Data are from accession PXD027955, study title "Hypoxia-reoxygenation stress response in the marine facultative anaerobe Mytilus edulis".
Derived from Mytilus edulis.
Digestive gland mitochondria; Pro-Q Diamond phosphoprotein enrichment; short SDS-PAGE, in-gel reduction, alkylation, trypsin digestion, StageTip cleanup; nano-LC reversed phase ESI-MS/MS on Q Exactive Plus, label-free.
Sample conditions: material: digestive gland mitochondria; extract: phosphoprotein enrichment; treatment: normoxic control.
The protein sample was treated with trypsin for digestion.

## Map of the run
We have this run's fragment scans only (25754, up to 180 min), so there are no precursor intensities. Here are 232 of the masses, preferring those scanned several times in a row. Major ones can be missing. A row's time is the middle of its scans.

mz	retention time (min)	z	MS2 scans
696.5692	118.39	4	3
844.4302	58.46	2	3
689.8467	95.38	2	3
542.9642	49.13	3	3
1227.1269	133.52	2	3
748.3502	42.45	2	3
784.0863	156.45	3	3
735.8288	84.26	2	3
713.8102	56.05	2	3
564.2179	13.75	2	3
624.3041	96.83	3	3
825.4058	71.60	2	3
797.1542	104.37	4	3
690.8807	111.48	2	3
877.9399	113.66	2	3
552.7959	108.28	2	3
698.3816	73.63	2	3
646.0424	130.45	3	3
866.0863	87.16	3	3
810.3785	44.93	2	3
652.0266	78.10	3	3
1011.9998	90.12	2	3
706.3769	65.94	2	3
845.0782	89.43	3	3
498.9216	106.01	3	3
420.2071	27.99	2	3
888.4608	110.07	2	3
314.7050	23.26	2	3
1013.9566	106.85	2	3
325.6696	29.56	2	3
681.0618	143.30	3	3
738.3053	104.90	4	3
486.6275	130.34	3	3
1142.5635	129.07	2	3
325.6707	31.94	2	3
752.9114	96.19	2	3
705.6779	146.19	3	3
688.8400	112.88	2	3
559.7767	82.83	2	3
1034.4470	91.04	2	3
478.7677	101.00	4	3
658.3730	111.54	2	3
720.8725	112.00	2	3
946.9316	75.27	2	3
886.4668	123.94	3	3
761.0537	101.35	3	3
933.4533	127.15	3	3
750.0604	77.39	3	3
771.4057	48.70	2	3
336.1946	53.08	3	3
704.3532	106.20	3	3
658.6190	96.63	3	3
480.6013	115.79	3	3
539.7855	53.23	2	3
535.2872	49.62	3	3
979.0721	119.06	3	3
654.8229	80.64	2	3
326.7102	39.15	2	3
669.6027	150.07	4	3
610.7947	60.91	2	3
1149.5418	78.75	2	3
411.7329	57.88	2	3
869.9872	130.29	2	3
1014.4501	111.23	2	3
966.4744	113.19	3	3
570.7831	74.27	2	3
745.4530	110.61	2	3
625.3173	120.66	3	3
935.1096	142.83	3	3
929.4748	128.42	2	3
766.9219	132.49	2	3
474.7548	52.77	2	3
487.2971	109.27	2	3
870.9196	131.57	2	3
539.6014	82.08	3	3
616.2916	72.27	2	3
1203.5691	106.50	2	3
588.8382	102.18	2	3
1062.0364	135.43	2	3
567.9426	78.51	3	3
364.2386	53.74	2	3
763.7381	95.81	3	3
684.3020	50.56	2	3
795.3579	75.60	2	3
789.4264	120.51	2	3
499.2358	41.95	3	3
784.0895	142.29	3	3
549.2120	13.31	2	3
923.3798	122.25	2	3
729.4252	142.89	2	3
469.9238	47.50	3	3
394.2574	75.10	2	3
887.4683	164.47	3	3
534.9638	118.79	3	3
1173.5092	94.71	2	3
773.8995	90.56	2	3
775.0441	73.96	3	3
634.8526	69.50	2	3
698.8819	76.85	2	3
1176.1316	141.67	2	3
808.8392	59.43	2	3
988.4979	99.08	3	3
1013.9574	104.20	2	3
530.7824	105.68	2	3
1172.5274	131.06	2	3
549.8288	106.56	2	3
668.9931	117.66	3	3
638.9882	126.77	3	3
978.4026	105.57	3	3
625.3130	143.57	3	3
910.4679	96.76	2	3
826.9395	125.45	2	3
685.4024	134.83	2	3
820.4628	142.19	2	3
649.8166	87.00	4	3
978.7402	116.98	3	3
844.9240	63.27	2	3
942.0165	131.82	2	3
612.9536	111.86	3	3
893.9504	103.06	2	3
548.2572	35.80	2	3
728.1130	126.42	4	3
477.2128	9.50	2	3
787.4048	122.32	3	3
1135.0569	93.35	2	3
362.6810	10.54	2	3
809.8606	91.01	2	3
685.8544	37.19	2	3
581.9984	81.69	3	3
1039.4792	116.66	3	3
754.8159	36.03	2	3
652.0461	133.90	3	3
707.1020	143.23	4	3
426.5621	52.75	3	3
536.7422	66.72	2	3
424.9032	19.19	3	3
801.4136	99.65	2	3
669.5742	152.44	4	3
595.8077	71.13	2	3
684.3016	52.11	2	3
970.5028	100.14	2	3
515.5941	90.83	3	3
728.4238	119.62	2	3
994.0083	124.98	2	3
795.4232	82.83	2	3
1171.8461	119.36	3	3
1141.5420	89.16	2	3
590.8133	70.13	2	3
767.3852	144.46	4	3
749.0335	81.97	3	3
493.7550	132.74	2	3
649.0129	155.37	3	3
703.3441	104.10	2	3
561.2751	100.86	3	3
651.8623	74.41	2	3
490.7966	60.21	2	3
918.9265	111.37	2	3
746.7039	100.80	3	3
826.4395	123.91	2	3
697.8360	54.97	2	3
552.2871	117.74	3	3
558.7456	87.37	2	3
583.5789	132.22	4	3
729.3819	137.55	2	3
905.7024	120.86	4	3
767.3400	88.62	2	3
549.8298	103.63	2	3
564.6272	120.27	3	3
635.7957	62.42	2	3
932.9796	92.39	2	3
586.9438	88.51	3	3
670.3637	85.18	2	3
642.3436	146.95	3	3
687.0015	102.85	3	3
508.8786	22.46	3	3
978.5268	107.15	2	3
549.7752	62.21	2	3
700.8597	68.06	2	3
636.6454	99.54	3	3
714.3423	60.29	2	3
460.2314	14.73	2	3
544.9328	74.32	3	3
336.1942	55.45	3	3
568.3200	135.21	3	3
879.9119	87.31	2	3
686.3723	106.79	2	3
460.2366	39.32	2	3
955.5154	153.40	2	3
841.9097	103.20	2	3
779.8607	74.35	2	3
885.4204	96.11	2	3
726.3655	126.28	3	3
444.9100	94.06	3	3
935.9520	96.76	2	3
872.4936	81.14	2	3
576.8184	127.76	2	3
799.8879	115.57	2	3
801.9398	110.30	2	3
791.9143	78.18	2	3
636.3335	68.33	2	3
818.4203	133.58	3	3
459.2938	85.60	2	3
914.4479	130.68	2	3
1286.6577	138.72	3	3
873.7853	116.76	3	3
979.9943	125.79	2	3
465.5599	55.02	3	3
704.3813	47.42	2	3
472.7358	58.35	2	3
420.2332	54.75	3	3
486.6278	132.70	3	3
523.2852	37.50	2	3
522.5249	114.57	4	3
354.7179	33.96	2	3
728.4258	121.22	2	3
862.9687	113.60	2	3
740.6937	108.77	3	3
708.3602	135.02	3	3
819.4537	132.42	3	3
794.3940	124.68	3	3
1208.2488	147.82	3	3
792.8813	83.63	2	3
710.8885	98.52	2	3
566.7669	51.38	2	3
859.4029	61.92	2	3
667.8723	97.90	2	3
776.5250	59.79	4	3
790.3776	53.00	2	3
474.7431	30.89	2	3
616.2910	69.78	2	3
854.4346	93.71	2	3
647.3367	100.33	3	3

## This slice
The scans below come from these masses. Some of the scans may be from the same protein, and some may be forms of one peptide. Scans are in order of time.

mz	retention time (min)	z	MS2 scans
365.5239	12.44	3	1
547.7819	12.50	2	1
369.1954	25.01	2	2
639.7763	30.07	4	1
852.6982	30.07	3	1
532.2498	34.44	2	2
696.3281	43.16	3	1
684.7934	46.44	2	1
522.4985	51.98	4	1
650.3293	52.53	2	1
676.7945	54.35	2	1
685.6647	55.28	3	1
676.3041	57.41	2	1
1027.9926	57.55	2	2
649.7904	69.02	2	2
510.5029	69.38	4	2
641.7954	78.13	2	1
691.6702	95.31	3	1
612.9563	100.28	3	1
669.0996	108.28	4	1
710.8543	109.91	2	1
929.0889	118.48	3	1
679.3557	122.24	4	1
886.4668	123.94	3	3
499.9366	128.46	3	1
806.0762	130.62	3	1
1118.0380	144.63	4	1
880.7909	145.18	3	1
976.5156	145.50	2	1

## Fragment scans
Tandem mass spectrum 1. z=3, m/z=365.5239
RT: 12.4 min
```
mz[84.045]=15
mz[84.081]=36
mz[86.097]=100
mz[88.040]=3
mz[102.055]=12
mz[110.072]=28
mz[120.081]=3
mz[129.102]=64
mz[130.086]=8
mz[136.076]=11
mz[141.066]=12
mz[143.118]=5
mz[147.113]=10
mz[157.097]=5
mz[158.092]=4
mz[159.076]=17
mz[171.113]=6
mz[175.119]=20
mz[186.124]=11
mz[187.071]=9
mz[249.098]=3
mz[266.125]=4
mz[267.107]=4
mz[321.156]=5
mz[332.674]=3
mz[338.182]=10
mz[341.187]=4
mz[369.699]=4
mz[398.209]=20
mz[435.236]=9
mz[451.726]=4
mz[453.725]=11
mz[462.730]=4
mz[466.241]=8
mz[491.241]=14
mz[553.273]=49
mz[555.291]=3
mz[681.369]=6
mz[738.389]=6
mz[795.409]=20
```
Match: LGEGGKSQYR
Chance of being right: 99%
Ions assigned:
m/z 175.119: y1
m/z 338.182: y2
m/z 466.241: y3
m/z 553.273: y4
m/z 681.369: y5
m/z 341.187: y5++
m/z 738.389: y6
m/z 369.699: y6++
m/z 795.409: y7
m/z 398.209: y7++
m/z 462.730: y8++
m/z 491.241: y9++
m/z 171.113: b2
m/z 158.092: y1-NH3
m/z 321.156: y2-NH3
m/z 332.674: y5-NH3++
m/z 453.725: y8-H2O++
m/z 451.726: b9-H2O++
m/z 143.118: a2
m/z 159.076: int GE-CO
m/z 186.124: int GK
m/z 187.071: int GE
m/z 84.045: imm(E-H2O)
m/z 84.081: imm(K-NH3)
m/z 86.097: imm(L/I)
m/z 102.055: imm(E)
m/z 136.076: imm(Y)

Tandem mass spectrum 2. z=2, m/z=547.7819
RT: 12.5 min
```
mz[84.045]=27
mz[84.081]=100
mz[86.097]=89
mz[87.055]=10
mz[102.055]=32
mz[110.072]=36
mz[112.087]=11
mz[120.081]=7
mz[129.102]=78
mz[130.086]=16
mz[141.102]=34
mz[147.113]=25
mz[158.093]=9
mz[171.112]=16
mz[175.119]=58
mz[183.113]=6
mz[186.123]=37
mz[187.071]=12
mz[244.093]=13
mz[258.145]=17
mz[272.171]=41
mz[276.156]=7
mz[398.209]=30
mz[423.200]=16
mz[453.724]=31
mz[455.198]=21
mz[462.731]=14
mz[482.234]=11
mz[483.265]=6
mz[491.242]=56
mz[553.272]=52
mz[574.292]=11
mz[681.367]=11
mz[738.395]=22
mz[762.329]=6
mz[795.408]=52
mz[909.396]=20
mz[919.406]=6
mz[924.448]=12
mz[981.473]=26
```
The same neutral mass as scan 1, at another charge and at about the same time. Recurring here: that scan's y1, y4, y5, y6, y7, y7++, y8++ and y9++.
Match: LGEGGKSQYR
Chance of being right: 99%
Ions assigned:
m/z 175.119: y1
m/z 553.272: y4
m/z 681.367: y5
m/z 738.395: y6
m/z 795.408: y7
m/z 398.209: y7++
m/z 924.448: y8
m/z 462.731: y8++
m/z 981.473: y9
m/z 491.242: y9++
m/z 171.112: b2
m/z 158.093: y1-NH3
m/z 453.724: y8-H2O++
m/z 482.234: y9-H2O++
m/z 186.123: int GK
m/z 187.071: int GE
m/z 244.093: int GEG
m/z 84.045: imm(E-H2O)
m/z 84.081: imm(K-NH3)
m/z 86.097: imm(L/I)
m/z 102.055: imm(E)
m/z 112.087: imm(R-NH3)

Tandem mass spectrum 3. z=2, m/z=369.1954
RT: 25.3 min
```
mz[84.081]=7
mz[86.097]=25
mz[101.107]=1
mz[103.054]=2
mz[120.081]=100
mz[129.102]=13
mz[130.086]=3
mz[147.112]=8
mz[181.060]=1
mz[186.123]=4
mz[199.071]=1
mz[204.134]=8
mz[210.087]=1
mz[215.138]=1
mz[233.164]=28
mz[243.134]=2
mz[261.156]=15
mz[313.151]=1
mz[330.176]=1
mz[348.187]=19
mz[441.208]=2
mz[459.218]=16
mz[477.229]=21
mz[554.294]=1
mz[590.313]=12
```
Match: FLESGGK
Chance of being right: 99%
Ions assigned:
m/z 147.112: y1
m/z 204.134: y2
m/z 348.187: y4
m/z 590.313: y6
m/z 261.156: b2
m/z 477.229: b4
m/z 129.102: y1-H2O
m/z 130.086: y1-NH3
m/z 186.123: y2-H2O
m/z 330.176: y4-H2O
m/z 459.218: b4-H2O
m/z 233.164: a2
m/z 215.138: int LE-CO
m/z 243.134: int LE
m/z 84.081: imm(K-NH3)
m/z 86.097: imm(L/I)
m/z 101.107: imm(K)
m/z 120.081: imm(F)

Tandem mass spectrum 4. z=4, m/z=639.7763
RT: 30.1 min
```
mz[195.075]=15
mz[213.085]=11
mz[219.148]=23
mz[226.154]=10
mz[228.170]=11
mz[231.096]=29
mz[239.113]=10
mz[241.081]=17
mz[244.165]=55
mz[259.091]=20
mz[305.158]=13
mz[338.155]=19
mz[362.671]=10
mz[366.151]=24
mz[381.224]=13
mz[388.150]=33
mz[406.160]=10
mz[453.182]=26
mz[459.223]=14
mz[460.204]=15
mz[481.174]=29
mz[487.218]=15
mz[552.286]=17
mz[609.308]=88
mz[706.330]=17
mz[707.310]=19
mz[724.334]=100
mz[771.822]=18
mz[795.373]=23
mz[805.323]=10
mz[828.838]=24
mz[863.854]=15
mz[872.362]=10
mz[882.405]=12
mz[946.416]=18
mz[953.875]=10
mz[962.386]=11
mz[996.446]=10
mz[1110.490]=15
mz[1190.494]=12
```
Match: EEFVKTDDEDTHNNSADGGNHPK
Chance of being right: 99%
Ions assigned:
m/z 244.165: y2
m/z 381.224: y3
m/z 552.286: y5
m/z 609.308: y6
m/z 305.158: y6++
m/z 724.334: y7
m/z 362.671: y7++
m/z 795.373: y8
m/z 882.405: y9
m/z 996.446: y10
m/z 1110.490: y11
m/z 962.386: y18++
m/z 259.091: b2
m/z 406.160: b3
m/z 226.154: y2-H2O
m/z 706.330: y7-H2O
m/z 707.310: y7-NH3
m/z 953.875: y18-NH3++
m/z 241.081: b2-H2O
m/z 388.150: b3-H2O
m/z 487.218: b4-H2O
m/z 946.416: b8-H2O
m/z 771.822: b13-H2O++
m/z 828.838: b14-H2O++
m/z 872.362: b15-H2O++
m/z 231.096: a2
m/z 228.170: int VK
m/z 239.113: int TH
m/z 366.151: int HNN
m/z 453.182: int HNNS
m/z 460.204: int KTDD

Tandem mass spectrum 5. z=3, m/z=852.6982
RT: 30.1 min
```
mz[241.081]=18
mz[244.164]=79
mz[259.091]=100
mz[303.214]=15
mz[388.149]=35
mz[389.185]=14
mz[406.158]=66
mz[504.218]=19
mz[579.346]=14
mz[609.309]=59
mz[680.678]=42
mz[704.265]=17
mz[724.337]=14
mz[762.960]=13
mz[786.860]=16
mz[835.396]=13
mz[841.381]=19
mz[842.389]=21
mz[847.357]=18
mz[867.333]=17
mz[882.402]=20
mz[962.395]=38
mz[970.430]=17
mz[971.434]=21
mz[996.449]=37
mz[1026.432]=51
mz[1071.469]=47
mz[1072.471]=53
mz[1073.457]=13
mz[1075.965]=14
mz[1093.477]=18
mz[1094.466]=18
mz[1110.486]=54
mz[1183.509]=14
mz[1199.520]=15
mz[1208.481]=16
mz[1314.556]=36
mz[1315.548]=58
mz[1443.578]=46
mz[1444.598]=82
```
The same neutral mass as scan 4, at another charge and at about the same time. The peaks in common include that scan's b3, y2, y6, y7, y9, y10, y11 and y18++.
Match: EEFVKTDDEDTHNNSADGGNHPK
Chance of being right: 99%
Ions assigned:
m/z 244.164: y2
m/z 609.309: y6
m/z 724.337: y7
m/z 882.402: y9
m/z 996.449: y10
m/z 1110.486: y11
m/z 962.395: y18++
m/z 1026.432: y19++
m/z 1075.965: y20++
m/z 259.091: b2
m/z 406.158: b3
m/z 1093.477: b9
m/z 1208.481: b10
m/z 389.185: y8-H2O++
m/z 241.081: b2-H2O
m/z 388.149: b3-H2O

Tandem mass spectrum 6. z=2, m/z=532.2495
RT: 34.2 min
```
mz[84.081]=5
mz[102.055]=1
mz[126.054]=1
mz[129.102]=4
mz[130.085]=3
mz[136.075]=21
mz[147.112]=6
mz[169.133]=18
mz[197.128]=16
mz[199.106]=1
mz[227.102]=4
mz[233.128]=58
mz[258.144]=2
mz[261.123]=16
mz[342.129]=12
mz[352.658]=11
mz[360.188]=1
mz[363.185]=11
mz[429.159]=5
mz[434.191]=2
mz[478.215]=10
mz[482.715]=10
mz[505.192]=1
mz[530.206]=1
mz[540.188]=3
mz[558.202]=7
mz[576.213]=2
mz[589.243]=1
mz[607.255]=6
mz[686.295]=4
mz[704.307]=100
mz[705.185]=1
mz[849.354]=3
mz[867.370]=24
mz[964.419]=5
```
Match: VPYPEDSEK
Chance of being right: 99%
Ions assigned:
m/z 147.112: y1
m/z 363.185: y3
m/z 478.215: y4
m/z 607.255: y5
m/z 704.307: y6
m/z 352.658: y6++
m/z 867.370: y7
m/z 434.191: y7++
m/z 964.419: y8
m/z 482.715: y8++
m/z 197.128: b2
m/z 360.188: b3
m/z 129.102: y1-H2O
m/z 130.085: y1-NH3
m/z 258.144: y2-H2O
m/z 589.243: y5-H2O
m/z 686.295: y6-H2O
m/z 849.354: y7-H2O
m/z 169.133: a2
m/z 199.106: int PE-CO
m/z 227.102: int PE
m/z 233.128: int PY-CO
m/z 261.123: int PY
m/z 342.129: int PED
m/z 429.159: int PEDS
m/z 505.192: int YPED
m/z 558.202: int PEDSE
m/z 84.081: imm(K-NH3)
m/z 102.055: imm(E)
m/z 136.075: imm(Y)

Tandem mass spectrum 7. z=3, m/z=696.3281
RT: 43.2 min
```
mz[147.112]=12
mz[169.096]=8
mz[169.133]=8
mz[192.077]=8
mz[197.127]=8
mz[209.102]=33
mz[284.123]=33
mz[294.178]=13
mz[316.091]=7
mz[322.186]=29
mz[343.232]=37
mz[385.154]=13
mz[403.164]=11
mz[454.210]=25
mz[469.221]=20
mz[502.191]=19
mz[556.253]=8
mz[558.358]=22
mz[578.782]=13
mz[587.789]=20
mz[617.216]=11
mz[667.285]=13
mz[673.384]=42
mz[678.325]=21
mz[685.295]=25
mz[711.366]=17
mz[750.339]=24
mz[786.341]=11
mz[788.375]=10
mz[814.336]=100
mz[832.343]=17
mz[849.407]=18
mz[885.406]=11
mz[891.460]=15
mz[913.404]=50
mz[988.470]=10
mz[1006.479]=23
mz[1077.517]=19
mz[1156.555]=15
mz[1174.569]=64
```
Match: AHLM(ox)SEEVPADW(diox)DSKPVK
Chance of being right: 90%
Ions assigned:
m/z 147.112: y1
m/z 343.232: y3
m/z 558.358: y5
m/z 673.384: y6
m/z 891.460: y7
m/z 1006.479: y8
m/z 1077.517: y9
m/z 1174.569: y10
m/z 587.789: y10++
m/z 209.102: b2
m/z 322.186: b3
m/z 469.221: b4
m/z 556.253: b5
m/z 685.295: b6
m/z 814.336: b7
m/z 913.404: b8
m/z 988.470: y8-H2O
m/z 1156.555: y10-H2O
m/z 578.782: y10-H2O++
m/z 667.285: b6-H2O
m/z 750.339: b7-CH4SO
m/z 849.407: b8-CH4SO
m/z 786.341: a7
m/z 885.406: a8
m/z 169.096: int PA
m/z 169.133: int VP-CO
m/z 197.127: int VP
m/z 284.123: int PAD
m/z 502.191: int PADW(diox)
m/z 617.216: int PADW(diox)D

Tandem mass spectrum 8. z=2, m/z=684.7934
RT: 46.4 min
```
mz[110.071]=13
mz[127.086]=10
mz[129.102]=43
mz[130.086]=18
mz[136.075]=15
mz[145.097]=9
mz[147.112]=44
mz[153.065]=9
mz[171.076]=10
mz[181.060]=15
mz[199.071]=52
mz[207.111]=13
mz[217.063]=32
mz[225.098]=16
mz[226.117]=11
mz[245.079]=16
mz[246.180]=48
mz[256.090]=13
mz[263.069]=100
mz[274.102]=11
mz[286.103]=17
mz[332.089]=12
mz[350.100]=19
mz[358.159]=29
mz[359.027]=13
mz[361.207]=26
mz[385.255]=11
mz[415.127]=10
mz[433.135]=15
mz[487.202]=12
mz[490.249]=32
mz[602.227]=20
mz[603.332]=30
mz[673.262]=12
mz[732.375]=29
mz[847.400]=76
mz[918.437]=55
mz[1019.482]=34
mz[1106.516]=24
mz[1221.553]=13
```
Match: M(ox)DSTAN(deam)EIEDVK
Chance of being right: 99%
Ions assigned:
m/z 147.112: y1
m/z 246.180: y2
m/z 361.207: y3
m/z 490.249: y4
m/z 603.332: y5
m/z 732.375: y6
m/z 847.400: y7
m/z 918.437: y8
m/z 1019.482: y9
m/z 1106.516: y10
m/z 1221.553: y11
m/z 263.069: b2
m/z 350.100: b3
m/z 129.102: y1-H2O
m/z 130.086: y1-NH3
m/z 199.071: b2-CH4SO
m/z 286.103: b3-CH4SO
m/z 332.089: b3-H2O
m/z 433.135: b4-H2O
m/z 358.159: int N(deam)EI
m/z 487.202: int N(deam)EIE

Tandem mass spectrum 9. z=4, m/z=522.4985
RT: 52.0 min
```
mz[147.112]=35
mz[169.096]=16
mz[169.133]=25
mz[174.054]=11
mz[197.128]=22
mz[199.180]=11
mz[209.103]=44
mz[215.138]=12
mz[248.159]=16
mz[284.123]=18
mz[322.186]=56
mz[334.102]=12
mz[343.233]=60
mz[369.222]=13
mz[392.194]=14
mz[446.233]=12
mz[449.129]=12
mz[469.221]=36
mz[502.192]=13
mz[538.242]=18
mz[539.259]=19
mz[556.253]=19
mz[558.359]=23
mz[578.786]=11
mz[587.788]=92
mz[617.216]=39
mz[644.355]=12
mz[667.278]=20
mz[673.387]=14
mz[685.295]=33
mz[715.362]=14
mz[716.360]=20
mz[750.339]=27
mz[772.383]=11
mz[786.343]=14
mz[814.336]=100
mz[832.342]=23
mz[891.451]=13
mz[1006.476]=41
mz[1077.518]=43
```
Same neutral mass as scan 7, at another charge, but 9 min later. Recurring here: that scan's y1, y3, y5, y6, y7, y8, y9 and y10++.
Match: AHLM(ox)SEEVPADW(diox)DSKPVK
Chance of being right: 90%
Ions assigned:
m/z 147.112: y1
m/z 343.233: y3
m/z 558.359: y5
m/z 673.387: y6
m/z 891.451: y7
m/z 446.233: y7++
m/z 1006.476: y8
m/z 1077.518: y9
m/z 539.259: y9++
m/z 587.788: y10++
m/z 392.194: y10+++
m/z 209.103: b2
m/z 322.186: b3
m/z 469.221: b4
m/z 556.253: b5
m/z 685.295: b6
m/z 814.336: b7
m/z 578.786: y10-H2O++
m/z 538.242: b5-H2O
m/z 667.278: b6-H2O
m/z 750.339: b7-CH4SO
m/z 786.343: a7
m/z 169.096: int PA
m/z 169.133: int VP-CO
m/z 197.128: int VP
m/z 284.123: int PAD
m/z 334.102: int DW(diox)
m/z 449.129: int DW(diox)D
m/z 502.192: int PADW(diox)
m/z 617.216: int PADW(diox)D

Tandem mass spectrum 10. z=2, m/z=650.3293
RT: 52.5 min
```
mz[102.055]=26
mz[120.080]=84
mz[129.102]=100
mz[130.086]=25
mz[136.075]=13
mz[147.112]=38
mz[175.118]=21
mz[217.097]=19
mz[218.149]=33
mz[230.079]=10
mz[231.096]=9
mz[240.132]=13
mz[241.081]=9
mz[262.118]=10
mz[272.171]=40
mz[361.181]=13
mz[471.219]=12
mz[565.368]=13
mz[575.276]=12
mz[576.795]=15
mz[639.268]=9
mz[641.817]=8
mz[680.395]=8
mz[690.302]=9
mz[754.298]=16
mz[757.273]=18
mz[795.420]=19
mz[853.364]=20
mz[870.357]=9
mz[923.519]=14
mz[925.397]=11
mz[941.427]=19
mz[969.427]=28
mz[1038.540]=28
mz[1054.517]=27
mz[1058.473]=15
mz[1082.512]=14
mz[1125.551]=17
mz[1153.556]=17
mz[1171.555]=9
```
Match: FNDKDDIVIAK with a sodium ion in place of a proton (+21.982 Da); the site is not settled
Chance of being right: 90%
Ions assigned:
m/z 147.112: y1
m/z 218.149: y2
m/z 680.395: y6
m/z 795.420: y7
m/z 923.519: y8
m/z 1038.540: y9
m/z 576.795: y10++
m/z 262.118: b2
m/z 757.273: b6
m/z 870.357: b7
m/z 969.427: b8
m/z 1082.512: b9
m/z 1153.556: b10
m/z 129.102: y1-H2O
m/z 130.086: y1-NH3
m/z 941.427: a8
m/z 1054.517: a9
m/z 1125.551: a10
m/z 641.817: parent-NH3++
m/z 120.080: imm(F)

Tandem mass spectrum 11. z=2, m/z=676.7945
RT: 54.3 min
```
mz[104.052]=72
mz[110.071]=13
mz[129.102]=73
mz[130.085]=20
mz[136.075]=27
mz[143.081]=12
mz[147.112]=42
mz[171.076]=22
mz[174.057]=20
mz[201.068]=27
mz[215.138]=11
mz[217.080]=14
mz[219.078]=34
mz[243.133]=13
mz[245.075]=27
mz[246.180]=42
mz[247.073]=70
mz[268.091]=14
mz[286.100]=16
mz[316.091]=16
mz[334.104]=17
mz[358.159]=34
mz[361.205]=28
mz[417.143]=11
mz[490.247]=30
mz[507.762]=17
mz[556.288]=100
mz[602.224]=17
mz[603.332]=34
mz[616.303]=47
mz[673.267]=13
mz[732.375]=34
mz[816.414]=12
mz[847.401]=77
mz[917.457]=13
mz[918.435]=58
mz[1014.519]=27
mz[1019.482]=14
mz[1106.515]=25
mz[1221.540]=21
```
Relative to scan 8, this peptide measures about 16.00 Da lighter. Shared peaks include scan 8's y4, y5, y6, y7, y8, y9, y10 and y11. Shifted by that mass: scan 8's b2 to 247.073, b3 to 334.104.
Match: MDSTAN(deam)EIEDVK
Chance of being right: 99%
Ions assigned:
m/z 147.112: y1
m/z 246.180: y2
m/z 361.205: y3
m/z 490.247: y4
m/z 603.332: y5
m/z 732.375: y6
m/z 847.401: y7
m/z 918.435: y8
m/z 1019.482: y9
m/z 1106.515: y10
m/z 1221.540: y11
m/z 247.073: b2
m/z 334.104: b3
m/z 129.102: y1-H2O
m/z 130.085: y1-NH3
m/z 316.091: b3-H2O
m/z 417.143: b4-H2O
m/z 219.078: a2
m/z 215.138: int EI-CO
m/z 217.080: int N(deam)E-CO
m/z 243.133: int EI
m/z 245.075: int N(deam)E
m/z 358.159: int N(deam)EI
m/z 104.052: imm(M)

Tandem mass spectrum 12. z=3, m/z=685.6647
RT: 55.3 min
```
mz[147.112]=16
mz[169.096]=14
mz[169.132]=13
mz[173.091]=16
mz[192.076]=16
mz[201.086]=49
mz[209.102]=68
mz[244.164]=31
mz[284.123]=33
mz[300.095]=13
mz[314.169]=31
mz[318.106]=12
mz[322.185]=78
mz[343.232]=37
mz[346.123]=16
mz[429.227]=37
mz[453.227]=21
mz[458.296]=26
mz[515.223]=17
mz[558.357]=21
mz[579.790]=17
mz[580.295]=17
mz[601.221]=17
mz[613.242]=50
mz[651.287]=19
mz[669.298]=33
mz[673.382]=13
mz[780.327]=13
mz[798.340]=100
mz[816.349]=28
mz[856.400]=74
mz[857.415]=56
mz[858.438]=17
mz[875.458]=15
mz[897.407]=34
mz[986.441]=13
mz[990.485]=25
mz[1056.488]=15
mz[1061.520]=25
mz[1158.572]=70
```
Relative to scan 7, the neutral mass is about 31.99 Da lighter. Recurring here: scan 7's b2, b3, y1, y3, y5 and y6.
Match: AHLMSEEVPADW(ox)DSKPVK
Chance of being right: 90%
Ions assigned:
m/z 147.112: y1
m/z 343.232: y3
m/z 558.357: y5
m/z 673.382: y6
m/z 875.458: y7
m/z 990.485: y8
m/z 1061.520: y9
m/z 1158.572: y10
m/z 579.790: y10++
m/z 209.102: b2
m/z 322.185: b3
m/z 453.227: b4
m/z 669.298: b6
m/z 798.340: b7
m/z 897.407: b8
m/z 858.438: y7-NH3
m/z 429.227: y7-H2O++
m/z 651.287: b6-H2O
m/z 780.327: b7-H2O
m/z 169.096: int PA
m/z 284.123: int PAD
m/z 318.106: int DW(ox)
m/z 346.123: int SEE
m/z 601.221: int PADW(ox)D
m/z 580.295: y10++ isotope

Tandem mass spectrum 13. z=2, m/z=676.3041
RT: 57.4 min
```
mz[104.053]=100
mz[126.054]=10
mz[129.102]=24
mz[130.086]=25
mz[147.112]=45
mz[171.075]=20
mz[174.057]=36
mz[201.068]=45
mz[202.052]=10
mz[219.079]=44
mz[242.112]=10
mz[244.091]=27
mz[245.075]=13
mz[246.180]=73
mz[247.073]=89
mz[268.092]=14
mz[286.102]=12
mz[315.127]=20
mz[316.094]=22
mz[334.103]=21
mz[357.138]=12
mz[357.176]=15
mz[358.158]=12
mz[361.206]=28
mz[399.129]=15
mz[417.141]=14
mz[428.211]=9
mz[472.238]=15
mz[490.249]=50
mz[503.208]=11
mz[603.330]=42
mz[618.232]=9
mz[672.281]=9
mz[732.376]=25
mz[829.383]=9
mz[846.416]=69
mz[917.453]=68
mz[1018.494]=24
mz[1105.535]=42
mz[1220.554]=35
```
Against scan 11, this peptide measures about 0.98 Da lighter. Recurring here: that scan's b2, b3, y1, y2, y3, y4, y5 and y6. Shifted by that mass: scan 11's y7 to 846.416, y8 to 917.453, y9 to 1018.494, y10 to 1105.535, y11 to 1220.554.
Match: MDSTANEIEDVK
Chance of being right: 99%
Ions assigned:
m/z 147.112: y1
m/z 246.180: y2
m/z 361.206: y3
m/z 490.249: y4
m/z 603.330: y5
m/z 732.376: y6
m/z 846.416: y7
m/z 917.453: y8
m/z 1018.494: y9
m/z 1105.535: y10
m/z 1220.554: y11
m/z 247.073: b2
m/z 334.103: b3
m/z 129.102: y1-H2O
m/z 130.086: y1-NH3
m/z 472.238: y4-H2O
m/z 829.383: y7-NH3
m/z 316.094: b3-H2O
m/z 417.141: b4-H2O
m/z 219.079: a2
m/z 244.091: int NE
m/z 245.075: int ED
m/z 315.127: int ANE
m/z 357.176: int NEI
m/z 358.158: int IED
m/z 428.211: int ANEI
m/z 104.053: imm(M)

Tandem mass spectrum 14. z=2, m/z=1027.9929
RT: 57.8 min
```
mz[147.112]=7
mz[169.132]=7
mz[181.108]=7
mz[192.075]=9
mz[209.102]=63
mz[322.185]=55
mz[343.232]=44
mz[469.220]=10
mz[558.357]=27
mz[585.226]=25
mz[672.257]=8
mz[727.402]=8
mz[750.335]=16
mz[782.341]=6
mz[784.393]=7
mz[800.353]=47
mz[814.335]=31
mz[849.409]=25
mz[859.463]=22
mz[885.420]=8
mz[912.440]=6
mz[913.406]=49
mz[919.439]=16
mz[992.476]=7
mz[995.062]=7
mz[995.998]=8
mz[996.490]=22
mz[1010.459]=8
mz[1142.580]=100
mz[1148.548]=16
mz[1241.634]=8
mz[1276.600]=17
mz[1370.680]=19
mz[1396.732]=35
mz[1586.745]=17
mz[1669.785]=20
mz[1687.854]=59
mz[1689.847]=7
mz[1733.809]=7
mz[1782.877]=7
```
The same neutral mass as scan 12, in a different charge state, but 3 min later. A modification may sit on another residue here, which would move the fragments between the two sites. The peaks in common include that scan's b2, b3, y1, y3 and y5.
Match: AHLM(ox)SEEVPADWDSKPVK
Chance of being right: 99%
Ions assigned:
m/z 147.112: y1
m/z 343.232: y3
m/z 558.357: y5
m/z 859.463: y7
m/z 1142.580: y10
m/z 1241.634: y11
m/z 1370.680: y12
m/z 1586.745: y14
m/z 1733.809: y15
m/z 992.476: y17++
m/z 209.102: b2
m/z 322.185: b3
m/z 469.220: b4
m/z 814.335: b7
m/z 913.406: b8
m/z 1010.459: b9
m/z 1782.877: y16-CH4SO
m/z 750.335: b7-CH4SO
m/z 849.409: b8-CH4SO
m/z 181.108: a2
m/z 995.998: parent-CH4SO++
m/z 585.226: int PADWD
m/z 672.257: int PADWDS

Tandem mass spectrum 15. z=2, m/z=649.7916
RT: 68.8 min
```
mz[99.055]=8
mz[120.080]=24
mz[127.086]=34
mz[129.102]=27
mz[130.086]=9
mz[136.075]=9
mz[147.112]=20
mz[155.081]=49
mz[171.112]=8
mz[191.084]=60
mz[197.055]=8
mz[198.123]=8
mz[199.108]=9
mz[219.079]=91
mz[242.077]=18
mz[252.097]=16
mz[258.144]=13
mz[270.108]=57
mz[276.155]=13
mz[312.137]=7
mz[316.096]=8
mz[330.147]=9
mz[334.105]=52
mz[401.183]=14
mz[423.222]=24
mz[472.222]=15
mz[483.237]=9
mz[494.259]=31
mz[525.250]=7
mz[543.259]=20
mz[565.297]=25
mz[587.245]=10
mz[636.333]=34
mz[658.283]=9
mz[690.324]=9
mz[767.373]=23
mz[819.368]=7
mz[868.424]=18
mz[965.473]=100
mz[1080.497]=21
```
Match: M(ox)ADPTMAAAFEK
Chance of being right: 99%
Ions assigned:
m/z 147.112: y1
m/z 276.155: y2
m/z 423.222: y3
m/z 494.259: y4
m/z 565.297: y5
m/z 636.333: y6
m/z 767.373: y7
m/z 868.424: y8
m/z 965.473: y9
m/z 483.237: y9++
m/z 1080.497: y10
m/z 219.079: b2
m/z 334.105: b3
m/z 129.102: y1-H2O
m/z 130.086: y1-NH3
m/z 258.144: y2-H2O
m/z 155.081: b2-CH4SO
m/z 270.108: b3-CH4SO
m/z 316.096: b3-H2O
m/z 191.084: a2
m/z 171.112: int PT-CO
m/z 199.108: int PT
m/z 312.137: int PTM-H2O
m/z 330.147: int PTM
m/z 401.183: int PTMA
m/z 472.222: int PTMAA
m/z 543.259: int PTMAAA
m/z 120.080: imm(F)

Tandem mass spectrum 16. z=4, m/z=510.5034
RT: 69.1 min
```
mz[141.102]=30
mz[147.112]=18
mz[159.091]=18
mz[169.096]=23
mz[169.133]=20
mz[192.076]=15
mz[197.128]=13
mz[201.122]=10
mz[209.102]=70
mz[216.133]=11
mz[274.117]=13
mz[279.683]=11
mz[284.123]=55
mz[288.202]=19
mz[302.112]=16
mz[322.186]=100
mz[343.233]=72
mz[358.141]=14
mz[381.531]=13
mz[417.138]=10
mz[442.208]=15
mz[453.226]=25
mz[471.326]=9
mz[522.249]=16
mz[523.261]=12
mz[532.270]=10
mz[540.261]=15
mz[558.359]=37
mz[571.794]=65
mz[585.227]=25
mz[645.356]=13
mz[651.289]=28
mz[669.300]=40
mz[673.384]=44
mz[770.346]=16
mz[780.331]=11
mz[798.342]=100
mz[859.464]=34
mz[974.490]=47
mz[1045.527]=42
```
Relative to scan 14, the neutral mass is about 15.99 Da lighter. Recurring here: that scan's b2, b3, y1, y3, y5 and y7. Shifted by that mass: scan 14's b4 to 453.226, b7 to 798.342.
Match: AHLMSEEVPADWDSKPVK
Chance of being right: 99%
Ions assigned:
m/z 147.112: y1
m/z 343.233: y3
m/z 471.326: y4
m/z 558.359: y5
m/z 279.683: y5++
m/z 673.384: y6
m/z 859.464: y7
m/z 974.490: y8
m/z 1045.527: y9
m/z 571.794: y10++
m/z 381.531: y10+++
m/z 209.102: b2
m/z 322.186: b3
m/z 453.226: b4
m/z 540.261: b5
m/z 669.300: b6
m/z 798.342: b7
m/z 522.249: b5-H2O
m/z 651.289: b6-H2O
m/z 780.331: b7-H2O
m/z 770.346: a7
m/z 141.102: int PA-CO
m/z 169.096: int PA
m/z 169.133: int VP-CO
m/z 197.128: int VP
m/z 216.133: int SK
m/z 274.117: int DW-CO
m/z 284.123: int PAD
m/z 302.112: int DW
m/z 417.138: int DWD
m/z 585.227: int PADWD
m/z 159.091: imm(W)

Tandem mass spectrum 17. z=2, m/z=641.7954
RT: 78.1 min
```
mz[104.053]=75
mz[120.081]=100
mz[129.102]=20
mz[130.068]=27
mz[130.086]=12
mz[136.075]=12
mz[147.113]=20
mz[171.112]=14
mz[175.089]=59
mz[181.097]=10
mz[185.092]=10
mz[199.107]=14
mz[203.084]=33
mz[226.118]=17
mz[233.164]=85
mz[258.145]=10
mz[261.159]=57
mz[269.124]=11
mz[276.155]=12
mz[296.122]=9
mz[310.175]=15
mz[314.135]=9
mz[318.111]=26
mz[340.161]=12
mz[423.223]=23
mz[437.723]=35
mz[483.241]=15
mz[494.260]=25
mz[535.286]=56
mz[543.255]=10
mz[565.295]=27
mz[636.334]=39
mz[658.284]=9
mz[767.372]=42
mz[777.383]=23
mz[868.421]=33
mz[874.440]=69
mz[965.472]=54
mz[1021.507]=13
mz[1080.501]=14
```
Against scan 15, this peptide measures about 15.99 Da lighter. Shared peaks include that scan's y4, y5, y6, y7, y8, y9, y9++ and y10. Shifted by that mass: that scan's b2 to 203.084, b3 to 318.111.
Match: MADPTMAAAFEK
Chance of being right: 99%
Ions assigned:
m/z 147.113: y1
m/z 276.155: y2
m/z 423.223: y3
m/z 494.260: y4
m/z 565.295: y5
m/z 636.334: y6
m/z 767.372: y7
m/z 868.421: y8
m/z 965.472: y9
m/z 483.241: y9++
m/z 1080.501: y10
m/z 203.084: b2
m/z 318.111: b3
m/z 129.102: y1-H2O
m/z 130.086: y1-NH3
m/z 258.145: y2-H2O
m/z 175.089: a2
m/z 171.112: int PT-CO
m/z 181.097: int PT-H2O
m/z 199.107: int PT
m/z 296.122: int DPT-H2O
m/z 314.135: int DPT
m/z 543.255: int PTMAAA
m/z 104.053: imm(M)
m/z 120.081: imm(F)
Another precursor seems to contribute: IFFPGNAPQYK/2 at m/z 641.33, with b2 261.159, y2 310.175, y4 535.286, y7 777.383, y8 874.440, y9 1021.507

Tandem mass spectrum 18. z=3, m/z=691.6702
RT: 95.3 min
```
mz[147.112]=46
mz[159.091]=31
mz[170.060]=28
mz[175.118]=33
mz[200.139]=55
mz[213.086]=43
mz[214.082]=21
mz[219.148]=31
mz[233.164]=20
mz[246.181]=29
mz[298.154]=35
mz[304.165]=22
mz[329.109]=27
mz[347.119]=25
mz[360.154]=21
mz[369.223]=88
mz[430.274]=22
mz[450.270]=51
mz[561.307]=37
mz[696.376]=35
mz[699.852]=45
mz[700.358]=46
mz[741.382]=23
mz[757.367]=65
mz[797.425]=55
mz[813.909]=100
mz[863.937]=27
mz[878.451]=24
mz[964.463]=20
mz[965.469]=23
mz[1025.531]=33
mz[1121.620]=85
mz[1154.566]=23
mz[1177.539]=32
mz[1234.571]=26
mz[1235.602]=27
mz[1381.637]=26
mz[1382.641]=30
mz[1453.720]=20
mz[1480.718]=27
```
Match: GSSDVIDYNGERTLDGFVK picked at isotope +1
Chance of being right: 99%
Ions assigned:
m/z 147.112: y1
m/z 246.181: y2
m/z 450.270: y4
m/z 699.852: y12++
m/z 757.367: y13++
m/z 813.909: y14++
m/z 964.463: y17++
m/z 347.119: b4
m/z 214.082: b3-H2O
m/z 329.109: b4-H2O
m/z 304.165: int GFV
m/z 700.358: y12++ isotope

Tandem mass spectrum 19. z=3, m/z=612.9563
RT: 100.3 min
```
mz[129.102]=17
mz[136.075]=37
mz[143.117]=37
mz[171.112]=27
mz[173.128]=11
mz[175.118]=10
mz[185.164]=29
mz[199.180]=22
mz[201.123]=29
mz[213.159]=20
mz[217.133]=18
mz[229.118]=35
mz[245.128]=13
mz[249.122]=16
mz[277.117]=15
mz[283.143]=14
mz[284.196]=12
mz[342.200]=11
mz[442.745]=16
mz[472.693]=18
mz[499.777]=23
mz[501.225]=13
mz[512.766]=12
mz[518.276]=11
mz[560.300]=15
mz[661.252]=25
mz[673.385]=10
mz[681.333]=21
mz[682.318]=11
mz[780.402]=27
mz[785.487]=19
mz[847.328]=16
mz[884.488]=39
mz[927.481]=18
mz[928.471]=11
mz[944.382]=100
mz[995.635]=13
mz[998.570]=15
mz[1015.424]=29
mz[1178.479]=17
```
Match: AVLVEFYAPWC(cam)GHC(cam)K
Chance of being right: 99%
Ions assigned:
m/z 501.225: y4
m/z 661.252: y5
m/z 847.328: y6
m/z 944.382: y7
m/z 472.693: y7++
m/z 1015.424: y8
m/z 1178.479: y9
m/z 171.112: b2
m/z 284.196: b3
m/z 129.102: y1-H2O
m/z 143.117: a2
m/z 342.200: int LVE
m/z 136.075: imm(Y)

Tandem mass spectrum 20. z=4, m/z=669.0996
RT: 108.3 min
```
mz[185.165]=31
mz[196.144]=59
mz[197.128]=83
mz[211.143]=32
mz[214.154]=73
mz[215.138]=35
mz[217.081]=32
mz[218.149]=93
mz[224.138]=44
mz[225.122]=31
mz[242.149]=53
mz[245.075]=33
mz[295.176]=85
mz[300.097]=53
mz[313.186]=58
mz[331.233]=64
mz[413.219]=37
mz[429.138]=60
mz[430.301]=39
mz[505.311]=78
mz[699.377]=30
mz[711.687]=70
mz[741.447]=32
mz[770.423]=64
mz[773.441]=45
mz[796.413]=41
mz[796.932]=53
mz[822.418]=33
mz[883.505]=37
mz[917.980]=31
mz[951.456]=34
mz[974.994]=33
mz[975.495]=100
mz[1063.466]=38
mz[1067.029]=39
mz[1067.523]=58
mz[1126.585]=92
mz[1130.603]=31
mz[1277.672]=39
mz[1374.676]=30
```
Match: QLAPIW(ox)DELGEKFNDKDDIVIAK
Chance of being right: 40%
Also possible: another sequence or form, 60%
Ions assigned:
m/z 218.149: y2
m/z 331.233: y3
m/z 430.301: y4
m/z 773.441: y7
m/z 1130.603: y10
m/z 1277.672: y11
m/z 796.413: y14++
m/z 974.994: y17++
m/z 242.149: b2
m/z 313.186: b3
m/z 1067.029: y18-H2O++
m/z 1067.523: y18-NH3++
m/z 224.138: b2-H2O
m/z 225.122: b2-NH3
m/z 295.176: b3-H2O
m/z 505.311: b5-H2O
m/z 822.418: b7-H2O
m/z 951.456: b8-H2O
m/z 214.154: a2
m/z 211.143: int PI
m/z 217.081: int DE-CO
m/z 245.075: int DE
m/z 413.219: int PIW(ox)

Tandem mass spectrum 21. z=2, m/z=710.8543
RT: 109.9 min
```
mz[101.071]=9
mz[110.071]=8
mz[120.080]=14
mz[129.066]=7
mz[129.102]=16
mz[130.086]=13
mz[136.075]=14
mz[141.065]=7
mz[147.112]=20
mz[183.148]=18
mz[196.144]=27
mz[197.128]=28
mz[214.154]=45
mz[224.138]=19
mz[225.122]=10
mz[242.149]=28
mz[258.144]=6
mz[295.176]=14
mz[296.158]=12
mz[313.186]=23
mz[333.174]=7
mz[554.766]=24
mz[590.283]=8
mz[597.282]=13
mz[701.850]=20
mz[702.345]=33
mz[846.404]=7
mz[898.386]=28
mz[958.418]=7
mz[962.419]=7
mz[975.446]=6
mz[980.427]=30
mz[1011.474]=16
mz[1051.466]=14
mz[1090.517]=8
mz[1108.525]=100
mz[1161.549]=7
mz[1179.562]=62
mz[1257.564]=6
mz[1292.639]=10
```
Match: QLAPIWDELGEK with a sodium ion in place of a proton (+21.982 Da) (unlocalised)
Chance of being right: 90%
Ions assigned:
m/z 147.112: y1
m/z 333.174: y3
m/z 898.386: y7
m/z 1011.474: y8
m/z 1108.525: y9
m/z 554.766: y9++
m/z 1179.562: y10
m/z 590.283: y10++
m/z 1292.639: y11
m/z 242.149: b2
m/z 313.186: b3
m/z 846.404: b7
m/z 975.446: b8
m/z 129.102: y1-H2O
m/z 130.086: y1-NH3
m/z 258.144: y2-H2O
m/z 1090.517: y9-H2O
m/z 1161.549: y10-H2O
m/z 224.138: b2-H2O
m/z 225.122: b2-NH3
m/z 295.176: b3-H2O
m/z 296.158: b3-NH3
m/z 958.418: b8-NH3
m/z 1257.564: b11-NH3
m/z 101.071: a1
m/z 214.154: a2
m/z 701.850: parent-H2O++
m/z 702.345: parent-NH3++

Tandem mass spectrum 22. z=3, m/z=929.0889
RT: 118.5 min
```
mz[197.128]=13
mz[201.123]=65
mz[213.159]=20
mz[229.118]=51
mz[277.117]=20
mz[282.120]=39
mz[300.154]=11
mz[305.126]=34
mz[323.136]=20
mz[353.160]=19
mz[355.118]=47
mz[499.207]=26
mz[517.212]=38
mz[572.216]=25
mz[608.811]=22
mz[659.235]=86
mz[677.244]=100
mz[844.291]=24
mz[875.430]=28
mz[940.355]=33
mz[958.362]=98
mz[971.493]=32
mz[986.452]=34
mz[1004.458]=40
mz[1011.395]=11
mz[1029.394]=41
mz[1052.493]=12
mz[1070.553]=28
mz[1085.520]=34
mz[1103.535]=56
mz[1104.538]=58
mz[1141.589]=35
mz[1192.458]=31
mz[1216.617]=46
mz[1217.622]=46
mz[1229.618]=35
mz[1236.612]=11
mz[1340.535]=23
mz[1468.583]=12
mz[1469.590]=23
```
Match: not identified

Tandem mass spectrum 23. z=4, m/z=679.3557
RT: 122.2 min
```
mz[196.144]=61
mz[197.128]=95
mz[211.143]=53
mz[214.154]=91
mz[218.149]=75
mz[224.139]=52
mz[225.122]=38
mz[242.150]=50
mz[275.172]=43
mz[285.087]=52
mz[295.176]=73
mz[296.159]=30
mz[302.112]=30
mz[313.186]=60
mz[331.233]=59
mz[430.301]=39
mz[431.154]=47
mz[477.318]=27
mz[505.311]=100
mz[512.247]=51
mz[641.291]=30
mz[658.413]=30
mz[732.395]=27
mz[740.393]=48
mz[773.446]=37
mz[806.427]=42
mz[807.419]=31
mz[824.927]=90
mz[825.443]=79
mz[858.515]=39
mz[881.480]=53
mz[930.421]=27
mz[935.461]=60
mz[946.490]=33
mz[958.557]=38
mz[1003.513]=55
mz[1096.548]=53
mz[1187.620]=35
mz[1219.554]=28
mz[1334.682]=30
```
Match: QLAPIWDELGEKFNDK(cam)DDIVIAK
Chance of being right: 90%
Ions assigned:
m/z 218.149: y2
m/z 331.233: y3
m/z 430.301: y4
m/z 658.413: y6
m/z 773.446: y7
m/z 958.557: y8
m/z 1187.620: y10
m/z 1334.682: y11
m/z 824.927: y14++
m/z 881.480: y15++
m/z 1003.513: y17++
m/z 1096.548: y18++
m/z 242.150: b2
m/z 313.186: b3
m/z 224.139: b2-H2O
m/z 225.122: b2-NH3
m/z 295.176: b3-H2O
m/z 296.159: b3-NH3
m/z 505.311: b5-H2O
m/z 806.427: b7-H2O
m/z 935.461: b8-H2O
m/z 214.154: a2
m/z 211.143: int PI
m/z 302.112: int WD
m/z 431.154: int WDE
m/z 512.247: int PIWD
m/z 641.291: int PIWDE

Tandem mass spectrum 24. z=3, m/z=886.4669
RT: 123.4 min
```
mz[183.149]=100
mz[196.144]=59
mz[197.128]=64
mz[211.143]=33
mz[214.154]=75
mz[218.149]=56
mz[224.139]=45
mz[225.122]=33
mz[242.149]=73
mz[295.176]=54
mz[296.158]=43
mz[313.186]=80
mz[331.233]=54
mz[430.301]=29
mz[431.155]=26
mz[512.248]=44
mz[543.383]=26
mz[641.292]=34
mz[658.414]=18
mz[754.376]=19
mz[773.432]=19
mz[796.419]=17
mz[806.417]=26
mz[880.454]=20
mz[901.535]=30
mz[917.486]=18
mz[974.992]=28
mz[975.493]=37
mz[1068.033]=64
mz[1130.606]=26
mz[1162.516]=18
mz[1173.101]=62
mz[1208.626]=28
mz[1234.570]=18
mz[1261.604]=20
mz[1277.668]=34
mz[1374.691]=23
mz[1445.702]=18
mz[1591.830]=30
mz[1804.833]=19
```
Against scan 23, this peptide measures about 57.01 Da lighter. Shared peaks include that scan's b2, b3, y2, y3, y4, y6 and y7. Moved by the same mass, divided by the ion's charge: scan 23's y8 to 901.535, y10 to 1130.606, y11 to 1277.668, y14++ to 796.419, y17++ to 974.992.
Match: QLAPIWDELGEKFNDKDDIVIAK
Chance of being right: 99%
Ions assigned:
m/z 218.149: y2
m/z 331.233: y3
m/z 430.301: y4
m/z 543.383: y5
m/z 658.414: y6
m/z 773.432: y7
m/z 901.535: y8
m/z 1130.606: y10
m/z 1277.668: y11
m/z 1591.830: y14
m/z 796.419: y14++
m/z 917.486: y16++
m/z 974.992: y17++
m/z 1068.033: y18++
m/z 1173.101: y20++
m/z 1208.626: y21++
m/z 242.149: b2
m/z 313.186: b3
m/z 224.139: b2-H2O
m/z 225.122: b2-NH3
m/z 295.176: b3-H2O
m/z 296.158: b3-NH3
m/z 806.417: b7-H2O
m/z 214.154: a2
m/z 880.454: parent-H2O+++
m/z 183.149: int PI-CO
m/z 211.143: int PI
m/z 431.155: int WDE
m/z 512.248: int PIWD
m/z 641.292: int PIWDE
m/z 754.376: int PIWDEL
m/z 975.493: y17++ isotope

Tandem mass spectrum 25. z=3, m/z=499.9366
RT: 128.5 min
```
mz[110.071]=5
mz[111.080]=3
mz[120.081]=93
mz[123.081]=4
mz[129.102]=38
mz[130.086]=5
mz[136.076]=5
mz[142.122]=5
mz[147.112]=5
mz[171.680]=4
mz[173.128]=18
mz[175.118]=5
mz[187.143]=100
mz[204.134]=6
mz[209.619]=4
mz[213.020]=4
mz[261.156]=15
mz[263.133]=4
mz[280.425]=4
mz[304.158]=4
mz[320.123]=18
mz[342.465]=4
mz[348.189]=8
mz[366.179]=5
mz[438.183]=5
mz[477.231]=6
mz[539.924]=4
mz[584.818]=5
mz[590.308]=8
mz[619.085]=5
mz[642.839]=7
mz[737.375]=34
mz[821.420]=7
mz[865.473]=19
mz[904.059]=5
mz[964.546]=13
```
Against scan 3, this peptide measures about 760.41 Da heavier. Shared peaks include scan 3's y1, y2, y4 and y6.
Match: TLDGFVKFLESGGK
Chance of being right: 99%
Ions assigned:
m/z 147.112: y1
m/z 204.134: y2
m/z 261.156: y3
m/z 348.189: y4
m/z 477.231: y5
m/z 590.308: y6
m/z 737.375: y7
m/z 865.473: y8
m/z 964.546: y9
m/z 584.818: y11++
m/z 129.102: y1-H2O
m/z 130.086: y1-NH3
m/z 187.143: a2
m/z 320.123: int DGF
m/z 120.081: imm(F)

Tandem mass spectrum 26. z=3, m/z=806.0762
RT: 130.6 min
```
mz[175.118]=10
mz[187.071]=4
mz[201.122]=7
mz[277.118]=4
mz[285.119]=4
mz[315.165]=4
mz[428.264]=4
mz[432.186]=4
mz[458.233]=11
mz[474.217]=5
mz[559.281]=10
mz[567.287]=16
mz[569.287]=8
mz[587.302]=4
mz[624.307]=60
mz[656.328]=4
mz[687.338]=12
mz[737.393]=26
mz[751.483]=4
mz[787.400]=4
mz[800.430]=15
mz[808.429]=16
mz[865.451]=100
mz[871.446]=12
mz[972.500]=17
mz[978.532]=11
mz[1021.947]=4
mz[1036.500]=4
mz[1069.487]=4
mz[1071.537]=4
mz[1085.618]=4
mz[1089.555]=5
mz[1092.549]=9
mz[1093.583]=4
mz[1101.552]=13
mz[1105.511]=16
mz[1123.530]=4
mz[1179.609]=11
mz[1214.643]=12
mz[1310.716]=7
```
Match: no reliable match

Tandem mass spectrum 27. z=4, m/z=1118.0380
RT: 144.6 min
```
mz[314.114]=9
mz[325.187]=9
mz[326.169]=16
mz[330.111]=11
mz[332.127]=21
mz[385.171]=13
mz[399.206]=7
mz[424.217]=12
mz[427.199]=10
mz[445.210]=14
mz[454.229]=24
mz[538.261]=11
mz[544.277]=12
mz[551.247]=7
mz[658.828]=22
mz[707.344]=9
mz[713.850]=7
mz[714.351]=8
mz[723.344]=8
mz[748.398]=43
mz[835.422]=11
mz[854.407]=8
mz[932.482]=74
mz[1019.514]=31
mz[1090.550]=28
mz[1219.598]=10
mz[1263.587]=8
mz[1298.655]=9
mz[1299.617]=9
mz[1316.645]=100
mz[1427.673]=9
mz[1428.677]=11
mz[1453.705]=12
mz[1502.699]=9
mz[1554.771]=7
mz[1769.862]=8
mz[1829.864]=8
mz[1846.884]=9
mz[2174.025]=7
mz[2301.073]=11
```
Match: EMALVYFPSPEIDIDRPAM(ox)YPFTPEVQPEASPSPLNYGGK
Chance of being right: 90%
Ions assigned:
m/z 424.217: y4
m/z 538.261: y5
m/z 748.398: y7
m/z 835.422: y8
m/z 932.482: y9
m/z 1019.514: y10
m/z 1090.550: y11
m/z 1219.598: y12
m/z 1316.645: y13
m/z 658.828: y13++
m/z 1769.862: y17
m/z 332.127: b3
m/z 445.210: b4
m/z 544.277: b5
m/z 707.344: b6
m/z 854.407: b7
m/z 1299.617: y13-NH3
m/z 1427.673: y14-NH3
m/z 713.850: y14-H2O++
m/z 714.351: y14-NH3++
m/z 314.114: b3-H2O
m/z 427.199: b4-H2O
m/z 2174.025: b19-H2O
m/z 325.187: int VQP
m/z 326.169: int PEV
m/z 385.171: int PEAS
m/z 454.229: int PEVQ
m/z 1428.677: y14-NH3 isotope

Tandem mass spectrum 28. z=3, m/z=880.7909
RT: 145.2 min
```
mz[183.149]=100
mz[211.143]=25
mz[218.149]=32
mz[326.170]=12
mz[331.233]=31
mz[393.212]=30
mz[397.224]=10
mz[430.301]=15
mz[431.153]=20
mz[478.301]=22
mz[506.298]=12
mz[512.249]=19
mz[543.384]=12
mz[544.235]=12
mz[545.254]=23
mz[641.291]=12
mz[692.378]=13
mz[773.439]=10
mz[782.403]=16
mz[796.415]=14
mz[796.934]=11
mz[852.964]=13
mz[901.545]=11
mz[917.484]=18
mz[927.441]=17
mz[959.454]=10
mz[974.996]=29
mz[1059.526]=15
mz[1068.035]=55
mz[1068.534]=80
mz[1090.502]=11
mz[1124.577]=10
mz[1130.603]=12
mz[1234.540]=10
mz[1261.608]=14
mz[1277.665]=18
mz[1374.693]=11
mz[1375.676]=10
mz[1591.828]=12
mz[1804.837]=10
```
Compared with scan 24, this peptide measures about 17.03 Da lighter. Shared peaks include scan 24's y7, y10, y11, y14, y14++, y16++, y17++ and y18++.
Match: (pyro)-QLAPIWDELGEKFNDKDDIVIAK
Chance of being right: 99%
Ions assigned:
m/z 218.149: y2
m/z 331.233: y3
m/z 430.301: y4
m/z 543.384: y5
m/z 773.439: y7
m/z 1130.603: y10
m/z 1277.665: y11
m/z 1591.828: y14
m/z 796.415: y14++
m/z 852.964: y15++
m/z 917.484: y16++
m/z 974.996: y17++
m/z 1068.035: y18++
m/z 1124.577: y19++
m/z 782.403: y20+++
m/z 393.212: b4
m/z 506.298: b5
m/z 692.378: b6
m/z 1059.526: y18-NH3++
m/z 478.301: a5
m/z 183.149: int PI-CO
m/z 211.143: int PI
m/z 397.224: int PIW
m/z 431.153: int WDE
m/z 512.249: int PIWD
m/z 641.291: int PIWDE
m/z 1068.534: y18++ isotope

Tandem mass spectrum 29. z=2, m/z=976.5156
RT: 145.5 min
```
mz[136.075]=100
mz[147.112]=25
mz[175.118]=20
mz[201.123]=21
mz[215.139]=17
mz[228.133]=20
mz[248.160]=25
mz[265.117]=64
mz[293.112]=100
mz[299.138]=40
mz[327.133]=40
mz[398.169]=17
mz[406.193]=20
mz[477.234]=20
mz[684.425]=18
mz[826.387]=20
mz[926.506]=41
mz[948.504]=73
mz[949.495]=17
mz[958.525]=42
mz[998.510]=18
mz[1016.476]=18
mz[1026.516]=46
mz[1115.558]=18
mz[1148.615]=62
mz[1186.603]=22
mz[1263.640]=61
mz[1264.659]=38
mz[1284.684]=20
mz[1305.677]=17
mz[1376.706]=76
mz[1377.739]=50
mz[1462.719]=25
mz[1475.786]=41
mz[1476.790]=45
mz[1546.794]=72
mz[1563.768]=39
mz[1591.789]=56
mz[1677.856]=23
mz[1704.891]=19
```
Match: EYIAVLDSLPPLEEITK plus a sodium ion in place of a proton (+21.982 Da), site not determined
Chance of being right: 85%
Also possible: another sequence or form, 15%
Ions assigned:
m/z 147.112: y1
m/z 248.160: y2
m/z 926.506: y8
m/z 1263.640: y11
m/z 1376.706: y12
m/z 1475.786: y13
m/z 293.112: b2
m/z 406.193: b3
m/z 477.234: b4
m/z 826.387: b7
m/z 1026.516: b9
m/z 1462.719: b13
m/z 1591.789: b14
m/z 1704.891: b15
m/z 265.117: a2
m/z 998.510: a9
m/z 201.123: int SL
m/z 215.139: int IT
m/z 136.075: imm(Y)
m/z 1476.790: y13 isotope

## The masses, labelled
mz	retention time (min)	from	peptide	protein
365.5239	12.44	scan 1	LGEGGKSQYR	ATPeF0D (A0A8S3Q7P2)
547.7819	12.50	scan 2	LGEGGKSQYR	ATPeF0D (A0A8S3Q7P2)
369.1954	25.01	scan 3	FLESGGK	Protein disulfide-isomerase (A0A8S3TYR7)
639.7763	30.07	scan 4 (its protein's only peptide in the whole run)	EEFVKTDDEDTHNNSADGGNHPK	Chitin-binding type-2 domain-containing protein (A0A8S3S2R3) (rests on one peptide)
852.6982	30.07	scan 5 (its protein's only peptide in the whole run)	EEFVKTDDEDTHNNSADGGNHPK	Chitin-binding type-2 domain-containing protein (A0A8S3S2R3) (rests on one peptide)
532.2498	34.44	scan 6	VPYPEDSEK	ATPeF0D (A0A8S3Q7P2)
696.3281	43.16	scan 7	AHLM(ox)SEEVPADW(diox)DSKPVK	Protein disulfide-isomerase (A0A8S3TYR7)
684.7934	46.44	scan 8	M(ox)DSTAN(deam)EIEDVK	Protein disulfide-isomerase (A0A8S3TYR7)
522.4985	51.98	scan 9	AHLM(ox)SEEVPADW(diox)DSKPVK	Protein disulfide-isomerase (A0A8S3TYR7)
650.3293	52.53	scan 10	FNDKDDIVIAK with a sodium ion in place of a proton (+21.982 Da); the site is not settled	Protein disulfide-isomerase (A0A8S3TYR7)
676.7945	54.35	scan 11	MDSTAN(deam)EIEDVK	Protein disulfide-isomerase (A0A8S3TYR7)
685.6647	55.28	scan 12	AHLMSEEVPADW(ox)DSKPVK	Protein disulfide-isomerase (A0A8S3TYR7)
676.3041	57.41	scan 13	MDSTANEIEDVK	Protein disulfide-isomerase (A0A8S3TYR7)
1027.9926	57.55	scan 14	AHLM(ox)SEEVPADWDSKPVK	Protein disulfide-isomerase (A0A8S3TYR7)
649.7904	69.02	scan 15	M(ox)ADPTMAAAFEK	ATPeF0D (A0A8S3Q7P2)
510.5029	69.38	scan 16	AHLMSEEVPADWDSKPVK	Protein disulfide-isomerase (A0A8S3TYR7)
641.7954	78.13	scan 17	MADPTMAAAFEK	ATPeF0D (A0A8S3Q7P2)
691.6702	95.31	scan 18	GSSDVIDYNGERTLDGFVK picked at isotope +1	Protein disulfide-isomerase (A0A8S3TYR7)
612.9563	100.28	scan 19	AVLVEFYAPWC(cam)GHC(cam)K	Protein disulfide-isomerase (A0A8S3TYR7)
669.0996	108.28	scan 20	QLAPIW(ox)DELGEKFNDKDDIVIAK (only a guess)	Protein disulfide-isomerase (A0A8S3TYR7), if the peptide is right
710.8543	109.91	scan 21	QLAPIWDELGEK and a sodium ion in place of a proton (+21.982 Da), position not fixed by the fragments	Protein disulfide-isomerase (A0A8S3TYR7)
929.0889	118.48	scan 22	unlabelled	-
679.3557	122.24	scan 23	QLAPIWDELGEKFNDK(cam)DDIVIAK	Protein disulfide-isomerase (A0A8S3TYR7)
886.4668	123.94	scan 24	QLAPIWDELGEKFNDKDDIVIAK	Protein disulfide-isomerase (A0A8S3TYR7)
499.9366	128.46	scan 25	TLDGFVKFLESGGK	Protein disulfide-isomerase (A0A8S3TYR7)
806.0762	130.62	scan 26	unlabelled	-
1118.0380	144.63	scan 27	EMALVYFPSPEIDIDRPAM(ox)YPFTPEVQPEASPSPLNYGGK	ATPeF0D (A0A8S3Q7P2)
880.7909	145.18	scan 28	(pyro)-QLAPIWDELGEKFNDKDDIVIAK	Protein disulfide-isomerase (A0A8S3TYR7)
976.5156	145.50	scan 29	EYIAVLDSLPPLEEITK with a sodium ion in place of a proton (+21.982 Da); the site is not settled	ATPeF0D (A0A8S3Q7P2)

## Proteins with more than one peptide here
- Scans 1, 2, 6, 15, 17, 27 and 29: 5 peptides of ATPeF0D (MEDL_6716, A0A8S3Q7P2). These scans cover residues 20-29, 61-72, 79-87 and 119-175 of its 177 residues.
- Scans 3, 7, 8, 9, 10, 11, 12, 13, 14, 16, 18, 19, 21, 23, 24, 25 and 28: 9 peptides of Protein disulfide-isomerase (MEDL_49254, A0A8S3TYR7). These scans cover residues 349-366, 383-432 and 445-470 of its 497 residues. Scan 20 may belong here too.